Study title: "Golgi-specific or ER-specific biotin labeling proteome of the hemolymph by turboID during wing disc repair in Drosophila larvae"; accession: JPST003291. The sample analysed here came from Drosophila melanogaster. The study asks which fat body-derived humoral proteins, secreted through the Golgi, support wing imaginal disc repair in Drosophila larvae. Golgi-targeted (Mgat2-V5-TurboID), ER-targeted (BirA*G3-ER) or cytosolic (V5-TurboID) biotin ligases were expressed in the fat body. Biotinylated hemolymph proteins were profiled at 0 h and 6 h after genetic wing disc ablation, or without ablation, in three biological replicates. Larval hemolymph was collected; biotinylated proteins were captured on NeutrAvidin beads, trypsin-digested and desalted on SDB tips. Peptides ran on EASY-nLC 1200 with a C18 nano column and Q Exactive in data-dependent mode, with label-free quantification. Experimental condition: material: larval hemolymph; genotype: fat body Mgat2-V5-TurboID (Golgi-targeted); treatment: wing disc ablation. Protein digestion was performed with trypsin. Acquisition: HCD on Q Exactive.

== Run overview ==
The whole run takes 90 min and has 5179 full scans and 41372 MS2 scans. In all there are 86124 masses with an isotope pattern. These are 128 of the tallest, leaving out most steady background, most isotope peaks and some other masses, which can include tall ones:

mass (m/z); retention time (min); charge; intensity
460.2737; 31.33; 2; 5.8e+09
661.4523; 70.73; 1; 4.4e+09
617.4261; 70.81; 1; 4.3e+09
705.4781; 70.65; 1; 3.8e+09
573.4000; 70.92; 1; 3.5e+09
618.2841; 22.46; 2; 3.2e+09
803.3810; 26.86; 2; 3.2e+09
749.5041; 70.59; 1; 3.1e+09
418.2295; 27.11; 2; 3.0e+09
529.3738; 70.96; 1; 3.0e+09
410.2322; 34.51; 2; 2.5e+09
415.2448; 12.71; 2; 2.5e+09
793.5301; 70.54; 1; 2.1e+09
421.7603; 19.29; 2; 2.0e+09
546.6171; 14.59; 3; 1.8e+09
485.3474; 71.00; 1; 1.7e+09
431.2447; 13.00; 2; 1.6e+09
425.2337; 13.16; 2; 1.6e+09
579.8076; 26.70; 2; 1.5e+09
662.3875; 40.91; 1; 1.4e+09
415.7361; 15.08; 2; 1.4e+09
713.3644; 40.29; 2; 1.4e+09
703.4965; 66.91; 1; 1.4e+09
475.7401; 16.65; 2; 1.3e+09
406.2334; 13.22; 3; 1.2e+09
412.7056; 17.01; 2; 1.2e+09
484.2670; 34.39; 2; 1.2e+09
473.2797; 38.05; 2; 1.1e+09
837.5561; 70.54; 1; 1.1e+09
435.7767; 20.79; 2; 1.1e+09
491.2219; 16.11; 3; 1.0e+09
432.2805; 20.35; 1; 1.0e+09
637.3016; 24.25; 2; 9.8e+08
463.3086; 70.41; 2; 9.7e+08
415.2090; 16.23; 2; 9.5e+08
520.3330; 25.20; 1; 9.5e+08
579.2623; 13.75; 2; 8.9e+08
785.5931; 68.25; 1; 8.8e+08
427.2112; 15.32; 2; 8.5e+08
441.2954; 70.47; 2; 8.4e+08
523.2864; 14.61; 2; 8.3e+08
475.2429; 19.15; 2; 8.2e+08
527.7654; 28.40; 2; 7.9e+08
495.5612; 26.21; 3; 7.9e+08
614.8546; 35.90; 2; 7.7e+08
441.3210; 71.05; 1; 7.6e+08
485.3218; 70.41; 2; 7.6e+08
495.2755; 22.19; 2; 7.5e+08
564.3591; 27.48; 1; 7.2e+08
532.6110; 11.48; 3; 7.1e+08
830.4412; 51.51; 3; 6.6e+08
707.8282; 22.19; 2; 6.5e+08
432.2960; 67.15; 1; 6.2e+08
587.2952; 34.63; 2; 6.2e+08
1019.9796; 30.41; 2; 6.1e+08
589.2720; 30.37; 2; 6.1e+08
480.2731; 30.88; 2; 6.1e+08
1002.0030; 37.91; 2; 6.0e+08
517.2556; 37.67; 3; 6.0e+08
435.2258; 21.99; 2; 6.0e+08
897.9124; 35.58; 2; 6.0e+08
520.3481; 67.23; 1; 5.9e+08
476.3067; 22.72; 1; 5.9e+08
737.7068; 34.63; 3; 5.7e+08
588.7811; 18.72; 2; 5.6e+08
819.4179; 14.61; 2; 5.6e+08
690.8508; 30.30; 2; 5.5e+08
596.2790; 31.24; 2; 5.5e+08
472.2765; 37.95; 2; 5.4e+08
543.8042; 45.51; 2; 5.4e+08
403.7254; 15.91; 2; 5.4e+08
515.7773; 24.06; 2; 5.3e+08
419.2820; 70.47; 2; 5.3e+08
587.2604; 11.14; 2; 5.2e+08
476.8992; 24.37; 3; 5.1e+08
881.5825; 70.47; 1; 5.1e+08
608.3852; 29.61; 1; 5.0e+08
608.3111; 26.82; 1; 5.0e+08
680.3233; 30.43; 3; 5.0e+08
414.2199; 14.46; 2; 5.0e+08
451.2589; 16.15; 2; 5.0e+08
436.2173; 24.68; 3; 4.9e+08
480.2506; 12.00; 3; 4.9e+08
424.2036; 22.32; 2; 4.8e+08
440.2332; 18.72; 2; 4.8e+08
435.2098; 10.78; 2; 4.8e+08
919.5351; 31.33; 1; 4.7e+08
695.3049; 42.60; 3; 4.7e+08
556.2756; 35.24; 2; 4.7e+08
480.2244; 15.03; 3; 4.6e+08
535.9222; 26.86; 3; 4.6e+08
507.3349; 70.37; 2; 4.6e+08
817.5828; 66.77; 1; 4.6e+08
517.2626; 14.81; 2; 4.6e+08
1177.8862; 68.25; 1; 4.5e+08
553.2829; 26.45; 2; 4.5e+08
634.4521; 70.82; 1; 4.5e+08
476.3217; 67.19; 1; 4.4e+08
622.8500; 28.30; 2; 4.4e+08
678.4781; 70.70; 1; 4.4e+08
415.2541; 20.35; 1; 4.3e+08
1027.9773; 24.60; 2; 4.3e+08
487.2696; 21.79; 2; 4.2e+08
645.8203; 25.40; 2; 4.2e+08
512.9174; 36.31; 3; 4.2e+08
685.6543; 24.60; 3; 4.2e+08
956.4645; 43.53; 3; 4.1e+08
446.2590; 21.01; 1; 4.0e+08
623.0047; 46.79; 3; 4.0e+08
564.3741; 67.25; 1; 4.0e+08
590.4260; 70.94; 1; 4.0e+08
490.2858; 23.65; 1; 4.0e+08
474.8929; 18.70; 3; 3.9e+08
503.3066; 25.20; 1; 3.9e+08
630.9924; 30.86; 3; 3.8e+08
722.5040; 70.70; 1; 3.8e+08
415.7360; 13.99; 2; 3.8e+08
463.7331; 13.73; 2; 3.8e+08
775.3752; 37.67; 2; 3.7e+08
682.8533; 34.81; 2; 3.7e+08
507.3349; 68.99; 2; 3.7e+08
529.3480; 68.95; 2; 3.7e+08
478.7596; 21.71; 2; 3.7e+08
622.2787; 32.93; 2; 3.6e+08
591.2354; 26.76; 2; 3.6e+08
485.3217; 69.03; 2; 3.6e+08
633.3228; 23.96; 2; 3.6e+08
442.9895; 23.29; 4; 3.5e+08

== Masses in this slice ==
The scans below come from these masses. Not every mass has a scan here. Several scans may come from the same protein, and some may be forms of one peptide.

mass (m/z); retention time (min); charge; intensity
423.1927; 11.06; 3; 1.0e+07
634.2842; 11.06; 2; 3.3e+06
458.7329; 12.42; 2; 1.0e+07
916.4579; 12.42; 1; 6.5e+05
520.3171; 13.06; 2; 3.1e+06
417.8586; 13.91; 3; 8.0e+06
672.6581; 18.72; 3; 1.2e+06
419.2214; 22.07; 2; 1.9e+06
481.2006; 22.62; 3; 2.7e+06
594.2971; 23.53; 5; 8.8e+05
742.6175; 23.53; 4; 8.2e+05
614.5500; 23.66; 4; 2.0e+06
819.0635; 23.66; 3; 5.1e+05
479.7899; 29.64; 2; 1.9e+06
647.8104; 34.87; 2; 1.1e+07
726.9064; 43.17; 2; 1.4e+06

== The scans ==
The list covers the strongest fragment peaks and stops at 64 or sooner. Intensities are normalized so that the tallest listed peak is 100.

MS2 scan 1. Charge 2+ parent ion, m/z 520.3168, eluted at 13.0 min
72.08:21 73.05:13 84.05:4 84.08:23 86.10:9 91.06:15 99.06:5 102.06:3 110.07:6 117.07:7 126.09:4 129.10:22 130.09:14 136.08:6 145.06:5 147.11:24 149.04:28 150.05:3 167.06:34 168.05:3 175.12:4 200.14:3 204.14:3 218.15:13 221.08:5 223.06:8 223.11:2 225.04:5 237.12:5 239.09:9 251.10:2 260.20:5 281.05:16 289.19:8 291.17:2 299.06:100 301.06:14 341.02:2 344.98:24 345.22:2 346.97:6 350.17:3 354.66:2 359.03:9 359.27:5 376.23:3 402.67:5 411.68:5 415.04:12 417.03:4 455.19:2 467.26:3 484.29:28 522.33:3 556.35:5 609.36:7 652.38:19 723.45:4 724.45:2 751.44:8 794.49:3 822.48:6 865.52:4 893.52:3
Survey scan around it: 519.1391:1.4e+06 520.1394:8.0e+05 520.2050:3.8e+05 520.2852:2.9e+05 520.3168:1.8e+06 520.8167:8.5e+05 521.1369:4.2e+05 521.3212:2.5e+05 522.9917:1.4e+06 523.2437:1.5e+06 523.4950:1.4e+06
Matches:
1) RVIDPAVAAK (0.99)
Source protein: Sulfhydryl oxidase (Qsox1, Q7JQR3)
Fragment matches: 147.11 is y1 | 218.15 is y2 | 289.19 is y3 | 556.35 is y6 | 484.29 is b4 | 291.17 is b5(2+) | 652.38 is b6 | 751.44 is b7 | 376.23 is b7(2+) | 822.48 is b8 | 893.52 is b9 | 129.10 is y1-H2O | 130.09 is y1-NH3 | 200.14 is y2-H2O | 467.26 is b4-NH3 | 723.45 is a7 | 794.49 is a8 | 865.52 is a9 | 72.08 is Imm-V | 84.08 is Imm-K-NH3 | 86.10 is Imm-L/I

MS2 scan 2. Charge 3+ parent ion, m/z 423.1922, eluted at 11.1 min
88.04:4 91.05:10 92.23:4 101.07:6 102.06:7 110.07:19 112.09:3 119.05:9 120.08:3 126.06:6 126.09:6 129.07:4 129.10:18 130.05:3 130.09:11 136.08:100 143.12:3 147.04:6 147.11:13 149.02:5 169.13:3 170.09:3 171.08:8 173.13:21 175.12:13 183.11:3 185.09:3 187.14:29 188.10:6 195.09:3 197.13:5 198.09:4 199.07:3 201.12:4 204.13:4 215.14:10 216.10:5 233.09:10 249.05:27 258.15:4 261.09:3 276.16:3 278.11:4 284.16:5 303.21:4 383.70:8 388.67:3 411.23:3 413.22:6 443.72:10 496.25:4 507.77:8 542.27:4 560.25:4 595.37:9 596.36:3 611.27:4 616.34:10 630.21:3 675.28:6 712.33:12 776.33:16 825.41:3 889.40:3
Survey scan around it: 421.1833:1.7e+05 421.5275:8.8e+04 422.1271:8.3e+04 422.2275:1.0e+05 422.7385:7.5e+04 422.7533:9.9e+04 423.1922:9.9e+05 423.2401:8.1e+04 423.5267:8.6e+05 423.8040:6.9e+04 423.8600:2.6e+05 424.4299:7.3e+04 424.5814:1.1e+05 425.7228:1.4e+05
Matches:
1) YNTLTDM[+15.9949]HEK (0.99)
Source protein: Hemolectin, isoform A (Hml, Q9VU94)
Fragment matches: 147.11 is y1 | 276.16 is y2 | 413.22 is y3 | 560.25 is y4 | 675.28 is y5 | 776.33 is y6 | 388.67 is y6(2+) | 889.40 is y7 | 278.11 is b2 | 129.10 is y1-H2O | 130.09 is y1-NH3 | 258.15 is y2-H2O | 496.25 is y4-CH4SO | 611.27 is y5-CH4SO | 712.33 is y6-CH4SO | 825.41 is y7-CH4SO | 261.09 is b2-NH3 | 88.04 is Imm-D | 102.06 is Imm-E | 110.07 is Imm-H | 136.08 is Imm-Y

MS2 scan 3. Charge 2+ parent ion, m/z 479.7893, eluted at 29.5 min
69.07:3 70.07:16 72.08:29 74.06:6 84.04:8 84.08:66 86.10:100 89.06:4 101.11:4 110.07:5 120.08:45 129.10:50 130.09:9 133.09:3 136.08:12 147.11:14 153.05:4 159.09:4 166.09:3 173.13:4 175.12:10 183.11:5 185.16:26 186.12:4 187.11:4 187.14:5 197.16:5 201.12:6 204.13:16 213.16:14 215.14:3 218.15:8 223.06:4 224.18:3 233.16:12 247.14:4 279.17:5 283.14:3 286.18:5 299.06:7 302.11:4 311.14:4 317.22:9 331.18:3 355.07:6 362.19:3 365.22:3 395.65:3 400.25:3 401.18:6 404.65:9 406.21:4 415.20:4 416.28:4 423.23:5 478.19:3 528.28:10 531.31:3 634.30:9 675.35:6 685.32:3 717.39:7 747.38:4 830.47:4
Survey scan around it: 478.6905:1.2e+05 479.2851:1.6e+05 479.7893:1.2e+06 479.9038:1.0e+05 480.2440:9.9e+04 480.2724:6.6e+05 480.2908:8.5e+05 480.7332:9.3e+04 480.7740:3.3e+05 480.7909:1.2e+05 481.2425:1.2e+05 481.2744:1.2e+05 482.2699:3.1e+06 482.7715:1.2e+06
Matches:
1) KLWDVLGK (0.99)
Source protein: Sulfhydryl oxidase (Qsox1, Q7JQR3)
Fragment matches: 147.11 is y1 | 204.13 is y2 | 317.22 is y3 | 416.28 is y4 | 531.31 is y5 | 717.39 is y6 | 830.47 is y7 | 129.10 is y1-H2O | 130.09 is y1-NH3 | 186.12 is y2-H2O | 187.11 is y2-NH3 | 224.18 is b2-H2O | 101.11 is a1 | 401.18 is internal WDV | 415.20 is internal LWD | 72.08 is Imm-V | 84.08 is Imm-K-NH3 | 86.10 is Imm-L/I | 159.09 is Imm-W

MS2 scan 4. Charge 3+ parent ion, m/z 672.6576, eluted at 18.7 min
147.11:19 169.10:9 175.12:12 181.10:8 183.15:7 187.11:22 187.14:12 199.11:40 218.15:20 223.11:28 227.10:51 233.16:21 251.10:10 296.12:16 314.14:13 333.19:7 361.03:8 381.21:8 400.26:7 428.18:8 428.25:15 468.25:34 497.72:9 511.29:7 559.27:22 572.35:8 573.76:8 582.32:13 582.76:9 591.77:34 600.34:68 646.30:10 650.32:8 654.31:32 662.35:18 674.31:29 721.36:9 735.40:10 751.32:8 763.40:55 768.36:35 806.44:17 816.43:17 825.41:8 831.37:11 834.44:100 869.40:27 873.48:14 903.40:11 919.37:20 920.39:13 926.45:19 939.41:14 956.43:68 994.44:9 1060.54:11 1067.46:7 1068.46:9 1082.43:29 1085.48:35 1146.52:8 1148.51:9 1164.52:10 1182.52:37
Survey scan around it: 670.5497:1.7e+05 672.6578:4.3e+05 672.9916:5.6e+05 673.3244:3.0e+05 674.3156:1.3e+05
Matches:
1) KGEITAYAPESTNGESYAK (0.99)
Source protein: Sulfhydryl oxidase (Qsox1, Q7JQR3)
Fragment matches: 147.11 is y1 | 218.15 is y2 | 381.21 is y3 | 468.25 is y4 | 654.31 is y6 | 768.36 is y7 | 869.40 is y8 | 956.43 is y9 | 1085.48 is y10 | 1182.52 is y11 | 591.77 is y11(2+) | 428.25 is b4 | 600.34 is b6 | 763.40 is b7 | 834.44 is b8 | 1060.54 is b10 | 939.41 is y9-NH3 | 1067.46 is y10-H2O | 1068.46 is y10-NH3 | 1164.52 is y11-H2O | 582.76 is y11-H2O(2+) | 169.10 is b2-NH3 | 511.29 is b5-H2O | 582.32 is b6-H2O | 816.43 is b8-H2O | 400.26 is a4 | 735.40 is a7 | 806.44 is a8 | 199.11 is internal PE-CO | 223.11 is internal SY-CO | 227.10 is internal PE | 251.10 is internal SY | 296.12 is internal PES-H2O | 314.14 is internal PES

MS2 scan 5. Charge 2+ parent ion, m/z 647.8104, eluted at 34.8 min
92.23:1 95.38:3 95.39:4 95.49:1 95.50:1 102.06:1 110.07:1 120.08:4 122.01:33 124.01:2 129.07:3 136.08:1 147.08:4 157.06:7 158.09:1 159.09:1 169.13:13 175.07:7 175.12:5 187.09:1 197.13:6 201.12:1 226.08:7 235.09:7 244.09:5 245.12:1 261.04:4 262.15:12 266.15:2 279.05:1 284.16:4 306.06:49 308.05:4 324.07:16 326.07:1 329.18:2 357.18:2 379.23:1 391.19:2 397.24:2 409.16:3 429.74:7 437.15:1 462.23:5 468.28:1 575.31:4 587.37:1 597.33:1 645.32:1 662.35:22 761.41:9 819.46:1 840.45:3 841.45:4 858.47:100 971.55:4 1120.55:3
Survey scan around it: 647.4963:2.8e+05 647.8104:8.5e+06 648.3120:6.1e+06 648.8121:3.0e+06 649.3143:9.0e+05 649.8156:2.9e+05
Matches:
1) SSC[+45.9877]LPVSLAESR (0.90)
Source protein: Hemolectin, isoform A (Hml, Q9VU94)
Fragment matches: 175.12 is y1 | 262.15 is y2 | 391.19 is y3 | 462.23 is y4 | 575.31 is y5 | 662.35 is y6 | 761.41 is y7 | 858.47 is y8 | 429.74 is y8(2+) | 971.55 is y9 | 1120.55 is y10 | 175.07 is b2 | 324.07 is b3 | 437.15 is b4 | 158.09 is y1-NH3 | 245.12 is y2-NH3 | 645.32 is y6-NH3 | 840.45 is y8-H2O | 841.45 is y8-NH3 | 157.06 is b2-H2O | 306.06 is b3-H2O | 147.08 is a2 | 409.16 is a4 | 169.13 is internal PV-CO | 197.13 is internal PV | 201.12 is internal SL | 266.15 is internal PVS-H2O | 284.16 is internal PVS | 397.24 is internal LPVS | 468.28 is internal PVSLA | 597.33 is internal PVSLAE | 102.06 is Imm-E

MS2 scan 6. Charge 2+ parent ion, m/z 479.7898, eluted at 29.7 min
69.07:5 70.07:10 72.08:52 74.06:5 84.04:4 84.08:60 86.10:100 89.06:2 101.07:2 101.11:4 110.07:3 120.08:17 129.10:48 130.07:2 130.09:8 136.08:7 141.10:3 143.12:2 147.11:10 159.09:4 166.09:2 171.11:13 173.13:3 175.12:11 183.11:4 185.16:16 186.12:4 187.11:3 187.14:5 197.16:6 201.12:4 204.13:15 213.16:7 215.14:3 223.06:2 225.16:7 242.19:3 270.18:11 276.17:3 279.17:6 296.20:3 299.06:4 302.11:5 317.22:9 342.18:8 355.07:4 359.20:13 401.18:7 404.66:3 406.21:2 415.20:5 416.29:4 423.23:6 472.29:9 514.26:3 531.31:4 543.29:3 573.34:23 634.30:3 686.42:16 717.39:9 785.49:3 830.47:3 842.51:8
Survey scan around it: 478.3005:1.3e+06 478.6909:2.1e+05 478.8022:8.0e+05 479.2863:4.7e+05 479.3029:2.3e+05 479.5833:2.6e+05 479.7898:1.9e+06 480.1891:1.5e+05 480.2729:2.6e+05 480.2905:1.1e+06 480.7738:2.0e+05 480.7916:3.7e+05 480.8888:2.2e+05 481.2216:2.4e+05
Same precursor as scan 3 and at about the same time. The peaks in common include scan 3's y1, y2, y3, y4, y5, y6 and y7.
Matches:
1) KLWDVLGK (0.99)
Source protein: Sulfhydryl oxidase (Qsox1, Q7JQR3)
Fragment matches: 147.11 is y1 | 204.13 is y2 | 317.22 is y3 | 416.29 is y4 | 531.31 is y5 | 717.39 is y6 | 359.20 is y6(2+) | 830.47 is y7 | 242.19 is b2 | 543.29 is b4 | 129.10 is y1-H2O | 130.09 is y1-NH3 | 186.12 is y2-H2O | 187.11 is y2-NH3 | 225.16 is b2-NH3 | 101.11 is a1 | 270.18 is internal VLG | 401.18 is internal WDV | 415.20 is internal LWD | 514.26 is internal LWDV | 72.08 is Imm-V | 84.08 is Imm-K-NH3 | 86.10 is Imm-L/I | 159.09 is Imm-W

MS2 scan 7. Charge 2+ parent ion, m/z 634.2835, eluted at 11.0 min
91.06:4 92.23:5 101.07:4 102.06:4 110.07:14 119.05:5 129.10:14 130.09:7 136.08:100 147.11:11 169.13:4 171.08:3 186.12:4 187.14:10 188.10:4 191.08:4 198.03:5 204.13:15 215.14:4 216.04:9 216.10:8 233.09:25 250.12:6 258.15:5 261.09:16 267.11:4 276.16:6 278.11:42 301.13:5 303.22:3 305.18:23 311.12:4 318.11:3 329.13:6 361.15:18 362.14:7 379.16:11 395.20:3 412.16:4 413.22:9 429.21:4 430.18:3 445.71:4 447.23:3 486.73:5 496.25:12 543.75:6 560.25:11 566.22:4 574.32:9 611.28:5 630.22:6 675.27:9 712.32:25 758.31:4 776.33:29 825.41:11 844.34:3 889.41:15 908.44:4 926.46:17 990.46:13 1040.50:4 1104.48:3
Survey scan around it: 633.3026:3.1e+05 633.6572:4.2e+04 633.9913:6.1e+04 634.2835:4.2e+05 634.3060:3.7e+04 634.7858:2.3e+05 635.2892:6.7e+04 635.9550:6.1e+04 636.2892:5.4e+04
Same neutral mass as scan 2, in a different charge state and at about the same time. The peaks in common include that scan's b2, y1, y2, y3, y4, y5, y6 and y7.
Matches:
1) YNTLTDM[+15.9949]HEK (0.99)
Source protein: Hemolectin, isoform A (Hml, Q9VU94)
Fragment matches: 147.11 is y1 | 276.16 is y2 | 413.22 is y3 | 560.25 is y4 | 675.27 is y5 | 776.33 is y6 | 889.41 is y7 | 990.46 is y8 | 278.11 is b2 | 379.16 is b3 | 129.10 is y1-H2O | 130.09 is y1-NH3 | 258.15 is y2-H2O | 395.20 is y3-H2O | 496.25 is y4-CH4SO | 611.28 is y5-CH4SO | 712.32 is y6-CH4SO | 758.31 is y6-H2O | 825.41 is y7-CH4SO | 926.46 is y8-CH4SO | 486.73 is y8-H2O(2+) | 1040.50 is y9-CH4SO | 543.75 is y9-H2O(2+) | 261.09 is b2-NH3 | 361.15 is b3-H2O | 362.14 is b3-NH3 | 250.12 is a2 | 187.14 is internal TL-CO | 188.10 is internal NT-CO | 215.14 is internal TL | 216.10 is internal NT | 267.11 is internal HE | 102.06 is Imm-E | 110.07 is Imm-H | 136.08 is Imm-Y

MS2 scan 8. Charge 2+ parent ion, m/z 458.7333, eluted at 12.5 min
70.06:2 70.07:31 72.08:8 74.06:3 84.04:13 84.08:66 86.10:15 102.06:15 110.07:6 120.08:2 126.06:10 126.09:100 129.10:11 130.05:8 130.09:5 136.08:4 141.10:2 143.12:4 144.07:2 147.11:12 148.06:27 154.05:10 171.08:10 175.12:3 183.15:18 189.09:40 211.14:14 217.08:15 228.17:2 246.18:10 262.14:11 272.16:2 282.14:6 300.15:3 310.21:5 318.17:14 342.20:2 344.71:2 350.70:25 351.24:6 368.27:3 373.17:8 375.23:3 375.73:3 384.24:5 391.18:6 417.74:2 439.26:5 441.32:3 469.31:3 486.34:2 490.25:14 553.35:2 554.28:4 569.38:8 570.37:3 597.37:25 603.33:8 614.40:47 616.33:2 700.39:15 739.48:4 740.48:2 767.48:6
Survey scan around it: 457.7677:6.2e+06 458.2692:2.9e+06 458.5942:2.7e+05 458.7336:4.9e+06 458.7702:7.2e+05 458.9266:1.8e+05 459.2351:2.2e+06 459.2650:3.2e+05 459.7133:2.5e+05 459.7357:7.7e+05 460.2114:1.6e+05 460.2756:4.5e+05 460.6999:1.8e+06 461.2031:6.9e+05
Matches:
1) SEPLVEDK (0.95)
Source protein: Hemolectin, isoform A (Hml, Q9VU94)
Fragment matches: 147.11 is y1 | 262.14 is y2 | 391.18 is y3 | 490.25 is y4 | 603.33 is y5 | 700.39 is y6 | 350.70 is y6(2+) | 217.08 is b2 | 129.10 is y1-H2O | 130.09 is y1-NH3 | 373.17 is y3-H2O | 189.09 is a2 | 310.21 is internal PLV | 342.20 is internal LVE | 439.26 is internal EPLV | 554.28 is internal PLVED | 70.07 is Imm-P | 72.08 is Imm-V | 84.04 is Imm-E-H2O | 84.08 is Imm-K-NH3 | 86.10 is Imm-L/I | 102.06 is Imm-E

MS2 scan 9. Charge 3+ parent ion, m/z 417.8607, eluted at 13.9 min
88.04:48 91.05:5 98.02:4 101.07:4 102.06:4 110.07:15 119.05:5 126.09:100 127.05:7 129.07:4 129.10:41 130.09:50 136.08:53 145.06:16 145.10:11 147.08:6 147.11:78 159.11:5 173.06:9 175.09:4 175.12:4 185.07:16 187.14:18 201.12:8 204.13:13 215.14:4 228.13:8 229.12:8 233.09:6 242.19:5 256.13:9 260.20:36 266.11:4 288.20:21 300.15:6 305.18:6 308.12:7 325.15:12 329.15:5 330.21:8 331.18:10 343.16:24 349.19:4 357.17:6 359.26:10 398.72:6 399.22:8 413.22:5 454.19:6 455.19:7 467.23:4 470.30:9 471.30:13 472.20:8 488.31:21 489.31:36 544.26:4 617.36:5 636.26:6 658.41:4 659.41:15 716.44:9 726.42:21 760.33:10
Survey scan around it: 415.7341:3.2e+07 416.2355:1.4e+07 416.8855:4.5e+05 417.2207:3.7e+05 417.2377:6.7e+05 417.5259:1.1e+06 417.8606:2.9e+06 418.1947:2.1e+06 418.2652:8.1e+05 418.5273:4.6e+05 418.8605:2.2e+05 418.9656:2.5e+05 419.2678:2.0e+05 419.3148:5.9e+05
Compared with scan 7, the neutral mass is about 15.99 Da lighter. Recurring here: that scan's y1 and y3. Shifted by that mass: that scan's y4 to 544.26, y6 to 760.33.
Matches:
1) YNTLTDMHEK (0.90)
Source protein: Hemolectin, isoform A (Hml, Q9VU94)
Fragment matches: 147.11 is y1 | 413.22 is y3 | 544.26 is y4 | 760.33 is y6 | 129.10 is y1-H2O | 130.09 is y1-NH3 | 88.04 is Imm-D | 102.06 is Imm-E | 110.07 is Imm-H | 136.08 is Imm-Y

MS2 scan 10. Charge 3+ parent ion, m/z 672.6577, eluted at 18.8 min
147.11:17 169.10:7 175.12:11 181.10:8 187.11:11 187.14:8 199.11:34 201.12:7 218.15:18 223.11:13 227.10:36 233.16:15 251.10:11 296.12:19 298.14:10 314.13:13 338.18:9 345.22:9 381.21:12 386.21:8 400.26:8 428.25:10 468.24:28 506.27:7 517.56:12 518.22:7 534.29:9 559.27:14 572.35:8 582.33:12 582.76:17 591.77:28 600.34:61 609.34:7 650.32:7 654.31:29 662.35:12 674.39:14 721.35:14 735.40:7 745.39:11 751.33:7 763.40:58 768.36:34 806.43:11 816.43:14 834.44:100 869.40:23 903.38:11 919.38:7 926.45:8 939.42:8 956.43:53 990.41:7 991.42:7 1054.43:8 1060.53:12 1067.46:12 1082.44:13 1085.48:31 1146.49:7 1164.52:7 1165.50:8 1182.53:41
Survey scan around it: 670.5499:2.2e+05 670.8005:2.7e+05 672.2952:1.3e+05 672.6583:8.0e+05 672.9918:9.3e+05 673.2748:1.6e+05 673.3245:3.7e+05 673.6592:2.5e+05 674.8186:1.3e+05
Same precursor as scan 4 and at about the same time. Recurring here: that scan's y4, y6, y7, y8, y9, y10, y11 and y11(2+).
Matches:
1) KGEITAYAPESTNGESYAK (0.99)
Source protein: Sulfhydryl oxidase (Qsox1, Q7JQR3)
Fragment matches: 147.11 is y1 | 218.15 is y2 | 381.21 is y3 | 468.24 is y4 | 654.31 is y6 | 768.36 is y7 | 869.40 is y8 | 956.43 is y9 | 1085.48 is y10 | 1182.53 is y11 | 591.77 is y11(2+) | 428.25 is b4 | 600.34 is b6 | 763.40 is b7 | 834.44 is b8 | 1060.53 is b10 | 201.12 is y2-NH3 | 751.33 is y7-NH3 | 939.42 is y9-NH3 | 1067.46 is y10-H2O | 1164.52 is y11-H2O | 1165.50 is y11-NH3 | 582.76 is y11-H2O(2+) | 169.10 is b2-NH3 | 298.14 is b3-NH3 | 582.33 is b6-H2O | 745.39 is b7-H2O | 816.43 is b8-H2O | 400.26 is a4 | 735.40 is a7 | 199.11 is internal PE-CO | 223.11 is internal SY-CO | 227.10 is internal PE | 251.10 is internal SY | 296.12 is internal PES-H2O | 314.13 is internal PES

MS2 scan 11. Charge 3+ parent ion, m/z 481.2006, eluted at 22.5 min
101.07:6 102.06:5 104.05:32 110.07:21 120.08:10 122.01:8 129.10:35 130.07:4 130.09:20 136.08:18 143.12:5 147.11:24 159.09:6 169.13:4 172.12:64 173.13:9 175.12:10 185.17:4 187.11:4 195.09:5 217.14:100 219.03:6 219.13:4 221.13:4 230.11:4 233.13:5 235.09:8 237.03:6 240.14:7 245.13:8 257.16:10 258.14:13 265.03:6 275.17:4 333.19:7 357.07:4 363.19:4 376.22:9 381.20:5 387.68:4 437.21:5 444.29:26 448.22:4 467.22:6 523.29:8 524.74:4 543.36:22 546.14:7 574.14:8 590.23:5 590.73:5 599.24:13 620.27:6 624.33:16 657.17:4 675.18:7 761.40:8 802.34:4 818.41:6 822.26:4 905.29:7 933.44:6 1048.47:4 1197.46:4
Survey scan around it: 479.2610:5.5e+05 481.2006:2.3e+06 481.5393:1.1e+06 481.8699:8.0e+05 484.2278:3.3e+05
Matches:
1) MIC[+45.9877]DDGHTFTQK (0.90)
Source protein: Hemolectin, isoform A (Hml, Q9VU94)
Fragment matches: 147.11 is y1 | 275.17 is y2 | 376.22 is y3 | 523.29 is y4 | 624.33 is y5 | 761.40 is y6 | 381.20 is y6(2+) | 818.41 is y7 | 933.44 is y8 | 467.22 is y8(2+) | 1048.47 is y9 | 524.74 is y9(2+) | 1197.46 is y10 | 599.24 is y10(2+) | 245.13 is b2 | 129.10 is y1-H2O | 130.09 is y1-NH3 | 257.16 is y2-H2O | 258.14 is y2-NH3 | 590.23 is y10-H2O(2+) | 590.73 is y10-NH3(2+) | 217.14 is a2 | 195.09 is internal GH | 230.11 is internal TQ | 237.03 is internal C[+45.9877]D-CO | 265.03 is internal C[+45.9877]D | 101.07 is Imm-Q | 104.05 is Imm-M | 110.07 is Imm-H | 120.08 is Imm-F

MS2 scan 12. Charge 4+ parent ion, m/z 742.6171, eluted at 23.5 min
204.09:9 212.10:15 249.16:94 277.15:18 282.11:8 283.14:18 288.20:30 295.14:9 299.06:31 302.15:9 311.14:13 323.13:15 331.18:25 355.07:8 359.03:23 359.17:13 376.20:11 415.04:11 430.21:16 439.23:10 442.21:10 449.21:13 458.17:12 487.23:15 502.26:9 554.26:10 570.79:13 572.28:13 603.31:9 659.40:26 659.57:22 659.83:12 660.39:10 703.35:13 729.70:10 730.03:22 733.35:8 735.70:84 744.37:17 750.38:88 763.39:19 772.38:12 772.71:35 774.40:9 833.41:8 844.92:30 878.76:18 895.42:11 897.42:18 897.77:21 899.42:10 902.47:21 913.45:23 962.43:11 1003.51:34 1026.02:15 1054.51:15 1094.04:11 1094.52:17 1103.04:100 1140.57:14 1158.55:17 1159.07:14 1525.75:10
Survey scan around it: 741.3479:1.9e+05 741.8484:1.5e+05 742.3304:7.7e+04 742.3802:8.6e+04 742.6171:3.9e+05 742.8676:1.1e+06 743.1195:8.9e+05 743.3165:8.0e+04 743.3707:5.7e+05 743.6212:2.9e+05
Matches:
1) YLGPGFQPGPQHYGQSLHTQDKNEIR (0.99)
Source protein: Sulfhydryl oxidase (Qsox1, Q7JQR3)
Fragment matches: 288.20 is y2 | 774.40 is y6 | 902.47 is y7 | 1003.51 is y8 | 502.26 is y8(2+) | 1140.57 is y9 | 570.79 is y9(2+) | 1525.75 is y13 | 844.92 is y14(2+) | 913.45 is y15(2+) | 1026.02 is y17(2+) | 1054.51 is y18(2+) | 703.35 is y18(3+) | 1103.04 is y19(2+) | 735.70 is y19(3+) | 878.76 is y23(3+) | 897.77 is y24(3+) | 277.15 is b2 | 1094.04 is y19-H2O(2+) | 1094.52 is y19-NH3(2+) | 1158.55 is y20-NH3(2+) | 249.16 is a2 | 212.10 is internal GPG | 302.15 is internal PGF | 359.17 is internal GPGF | 430.21 is internal PGFQ | 439.23 is internal SLHT

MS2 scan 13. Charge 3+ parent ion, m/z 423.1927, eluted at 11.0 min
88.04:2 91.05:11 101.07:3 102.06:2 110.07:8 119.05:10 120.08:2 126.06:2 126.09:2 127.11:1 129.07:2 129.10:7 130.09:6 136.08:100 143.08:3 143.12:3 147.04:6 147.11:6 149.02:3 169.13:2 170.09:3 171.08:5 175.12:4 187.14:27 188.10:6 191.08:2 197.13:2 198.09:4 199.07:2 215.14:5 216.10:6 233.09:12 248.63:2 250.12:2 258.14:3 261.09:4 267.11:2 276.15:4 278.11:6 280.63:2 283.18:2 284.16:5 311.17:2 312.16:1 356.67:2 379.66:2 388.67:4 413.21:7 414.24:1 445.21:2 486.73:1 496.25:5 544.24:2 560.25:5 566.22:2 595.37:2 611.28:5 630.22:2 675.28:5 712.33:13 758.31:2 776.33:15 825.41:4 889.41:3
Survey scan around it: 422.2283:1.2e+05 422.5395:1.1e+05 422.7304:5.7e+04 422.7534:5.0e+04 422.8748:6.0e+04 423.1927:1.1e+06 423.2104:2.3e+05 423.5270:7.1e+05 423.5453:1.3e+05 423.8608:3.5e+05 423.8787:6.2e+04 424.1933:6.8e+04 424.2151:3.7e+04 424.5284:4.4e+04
The same precursor as scan 2 and at about the same time. Shared peaks include that scan's y1, y2, y3, y4, y5, y6, y6(2+) and y7.
Matches:
1) YNTLTDM[+15.9949]HEK (0.99)
Source protein: Hemolectin, isoform A (Hml, Q9VU94)
Fragment matches: 147.11 is y1 | 276.15 is y2 | 413.21 is y3 | 560.25 is y4 | 280.63 is y4(2+) | 675.28 is y5 | 776.33 is y6 | 388.67 is y6(2+) | 889.41 is y7 | 445.21 is y7(2+) | 278.11 is b2 | 129.10 is y1-H2O | 130.09 is y1-NH3 | 258.14 is y2-H2O | 496.25 is y4-CH4SO | 248.63 is y4-CH4SO(2+) | 611.28 is y5-CH4SO | 712.33 is y6-CH4SO | 758.31 is y6-H2O | 356.67 is y6-CH4SO(2+) | 379.66 is y6-H2O(2+) | 825.41 is y7-CH4SO | 486.73 is y8-H2O(2+) | 544.24 is y9-NH3(2+) | 261.09 is b2-NH3 | 250.12 is a2 | 187.14 is internal TL-CO | 188.10 is internal NT-CO | 197.13 is internal TL-H2O | 198.09 is internal NT-H2O | 215.14 is internal TL | 216.10 is internal NT | 267.11 is internal HE | 88.04 is Imm-D | 102.06 is Imm-E | 110.07 is Imm-H | 136.08 is Imm-Y

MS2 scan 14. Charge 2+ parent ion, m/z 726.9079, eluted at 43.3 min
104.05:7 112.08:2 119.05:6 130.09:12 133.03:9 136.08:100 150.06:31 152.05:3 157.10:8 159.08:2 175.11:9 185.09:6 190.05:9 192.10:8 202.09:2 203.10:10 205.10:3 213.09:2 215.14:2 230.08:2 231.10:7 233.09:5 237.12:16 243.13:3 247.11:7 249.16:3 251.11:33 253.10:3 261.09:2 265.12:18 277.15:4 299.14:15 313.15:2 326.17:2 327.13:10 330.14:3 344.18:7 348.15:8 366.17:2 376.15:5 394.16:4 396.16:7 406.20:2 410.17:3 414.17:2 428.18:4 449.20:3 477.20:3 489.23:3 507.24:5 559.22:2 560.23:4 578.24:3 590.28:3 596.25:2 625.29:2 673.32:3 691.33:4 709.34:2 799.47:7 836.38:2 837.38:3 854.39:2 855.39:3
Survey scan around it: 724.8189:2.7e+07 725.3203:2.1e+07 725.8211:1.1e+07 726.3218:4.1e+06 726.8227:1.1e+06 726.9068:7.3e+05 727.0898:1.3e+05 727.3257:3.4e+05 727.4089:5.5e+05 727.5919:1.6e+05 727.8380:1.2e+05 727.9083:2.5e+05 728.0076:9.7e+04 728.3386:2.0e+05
Matches:
1) IDPTNLPLSLVDR (0.25)
2) another sequence or form (0.75)
Source protein: Sulfhydryl oxidase (Qsox1, Q7JQR3), if the peptide is right
Fragment matches: 799.47 is y7 | 326.17 is b3

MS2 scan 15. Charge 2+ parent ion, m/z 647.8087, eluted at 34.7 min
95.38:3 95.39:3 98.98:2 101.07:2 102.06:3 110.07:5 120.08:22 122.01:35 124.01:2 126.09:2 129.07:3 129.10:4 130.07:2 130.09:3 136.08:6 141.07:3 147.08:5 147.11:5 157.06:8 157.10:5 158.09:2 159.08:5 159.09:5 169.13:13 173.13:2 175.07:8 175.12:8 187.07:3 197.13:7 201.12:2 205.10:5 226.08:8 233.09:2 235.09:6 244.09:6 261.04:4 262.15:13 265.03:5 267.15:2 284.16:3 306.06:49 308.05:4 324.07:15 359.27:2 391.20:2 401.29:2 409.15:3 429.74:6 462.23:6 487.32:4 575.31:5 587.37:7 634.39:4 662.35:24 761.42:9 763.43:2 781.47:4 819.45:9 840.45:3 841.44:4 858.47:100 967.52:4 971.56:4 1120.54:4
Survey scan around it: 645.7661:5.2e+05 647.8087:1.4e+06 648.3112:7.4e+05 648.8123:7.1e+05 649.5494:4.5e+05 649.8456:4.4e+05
The same precursor as scan 5 and at about the same time. Shared peaks include scan 5's y4, y5, y6, y7, y8, y8(2+), y9 and y10.
Matches:
1) SSC[+45.9877]LPVSLAESR (0.90)
Source protein: Hemolectin, isoform A (Hml, Q9VU94)
Fragment matches: 175.12 is y1 | 262.15 is y2 | 391.20 is y3 | 462.23 is y4 | 575.31 is y5 | 662.35 is y6 | 761.42 is y7 | 858.47 is y8 | 429.74 is y8(2+) | 971.56 is y9 | 1120.54 is y10 | 175.07 is b2 | 324.07 is b3 | 158.09 is y1-NH3 | 840.45 is y8-H2O | 841.44 is y8-NH3 | 157.06 is b2-H2O | 306.06 is b3-H2O | 147.08 is a2 | 169.13 is internal PV-CO | 173.13 is internal SL-CO | 197.13 is internal PV | 201.12 is internal SL | 284.16 is internal PVS | 102.06 is Imm-E

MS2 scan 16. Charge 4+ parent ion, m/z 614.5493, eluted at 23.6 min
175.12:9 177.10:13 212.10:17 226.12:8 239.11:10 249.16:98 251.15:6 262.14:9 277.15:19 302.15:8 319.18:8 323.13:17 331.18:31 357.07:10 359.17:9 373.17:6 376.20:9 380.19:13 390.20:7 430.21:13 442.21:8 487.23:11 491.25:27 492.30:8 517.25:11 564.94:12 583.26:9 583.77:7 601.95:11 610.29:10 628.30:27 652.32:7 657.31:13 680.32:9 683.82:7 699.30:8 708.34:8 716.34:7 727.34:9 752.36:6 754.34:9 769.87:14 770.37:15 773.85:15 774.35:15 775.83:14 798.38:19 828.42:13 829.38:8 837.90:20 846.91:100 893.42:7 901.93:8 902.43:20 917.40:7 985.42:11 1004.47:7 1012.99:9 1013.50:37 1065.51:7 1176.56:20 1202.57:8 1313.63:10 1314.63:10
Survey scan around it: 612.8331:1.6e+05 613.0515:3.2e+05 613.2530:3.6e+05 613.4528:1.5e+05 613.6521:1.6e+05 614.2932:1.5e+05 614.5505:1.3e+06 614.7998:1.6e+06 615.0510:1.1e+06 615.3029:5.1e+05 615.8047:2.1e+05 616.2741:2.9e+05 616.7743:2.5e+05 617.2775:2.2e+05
Relative to scan 12, the neutral mass is about 512.27 Da lighter. Shared peaks include that scan's b2. Moved by the same mass: scan 12's y6 to 262.14 (y2 here), y7 to 390.20 (y3 here), y8 to 491.25 (y4 here), y9 to 628.30 (y5 here), y13 to 1013.50 (y9 here).
Matches:
1) YLGPGFQPGPQHYGQSLHTQDK (0.99)
Source protein: Sulfhydryl oxidase (Qsox1, Q7JQR3)
Fragment matches: 262.14 is y2 | 390.20 is y3 | 491.25 is y4 | 628.30 is y5 | 828.42 is y7 | 1013.50 is y9 | 1176.56 is y10 | 1313.63 is y11 | 769.87 is y13(2+) | 798.38 is y14(2+) | 846.91 is y15(2+) | 564.94 is y15(3+) | 1012.99 is y18(2+) | 277.15 is b2 | 770.37 is b21(3+) | 373.17 is y3-NH3 | 837.90 is y15-H2O(2+) | 901.93 is y16-H2O(2+) | 902.43 is y16-NH3(2+) | 1004.47 is y18-NH3(2+) | 249.16 is a2 | 610.29 is p-NH3(4+) | 212.10 is internal GPG | 226.12 is internal QP | 239.11 is internal HT | 251.15 is internal LH | 302.15 is internal PGF | 359.17 is internal GPGF | 380.19 is internal QPGP | 430.21 is internal PGFQ | 517.25 is internal PGPQH | 583.26 is internal PQHYG | 680.32 is internal PGPQHY | 1314.63 is y11 M+1

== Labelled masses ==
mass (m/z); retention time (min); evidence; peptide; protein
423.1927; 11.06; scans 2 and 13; YNTLTDM[+15.9949]HEK; Hml
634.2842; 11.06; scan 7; YNTLTDM[+15.9949]HEK; Hml
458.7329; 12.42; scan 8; SEPLVEDK; Hml
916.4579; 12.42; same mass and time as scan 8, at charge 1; SEPLVEDK; Hml
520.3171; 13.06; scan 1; RVIDPAVAAK; Qsox1
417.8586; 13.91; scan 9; YNTLTDMHEK; Hml
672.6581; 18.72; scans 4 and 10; KGEITAYAPESTNGESYAK; Qsox1
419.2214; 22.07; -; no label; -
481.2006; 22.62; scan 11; MIC[+45.9877]DDGHTFTQK; Hml
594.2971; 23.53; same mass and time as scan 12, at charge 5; YLGPGFQPGPQHYGQSLHTQDKNEIR; Qsox1
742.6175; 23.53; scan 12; YLGPGFQPGPQHYGQSLHTQDKNEIR; Qsox1
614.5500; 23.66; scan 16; YLGPGFQPGPQHYGQSLHTQDK; Qsox1
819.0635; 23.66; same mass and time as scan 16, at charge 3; YLGPGFQPGPQHYGQSLHTQDK; Qsox1
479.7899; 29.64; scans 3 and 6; KLWDVLGK; Qsox1
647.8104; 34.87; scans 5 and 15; SSC[+45.9877]LPVSLAESR; Hml
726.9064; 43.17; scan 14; IDPTNLPLSLVDR (only a guess); Qsox1, if the peptide is right

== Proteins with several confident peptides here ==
- Scans 1, 3, 4, 6, 10, 12 and 16: 5 peptides of Sulfhydryl oxidase (Qsox1, Q7JQR3). These scans cover residues 132-157, 233-242 and 258-284 of its 637 residues. Scan 14 may belong here too.
- Scans 2, 5, 7, 8, 9, 11, 13 and 15: 4 peptides of Hemolectin, isoform A (Hml, Q9VU94). These scans cover residues 3709-3728, 3765-3774 and 3791-3802 of its 3843 residues.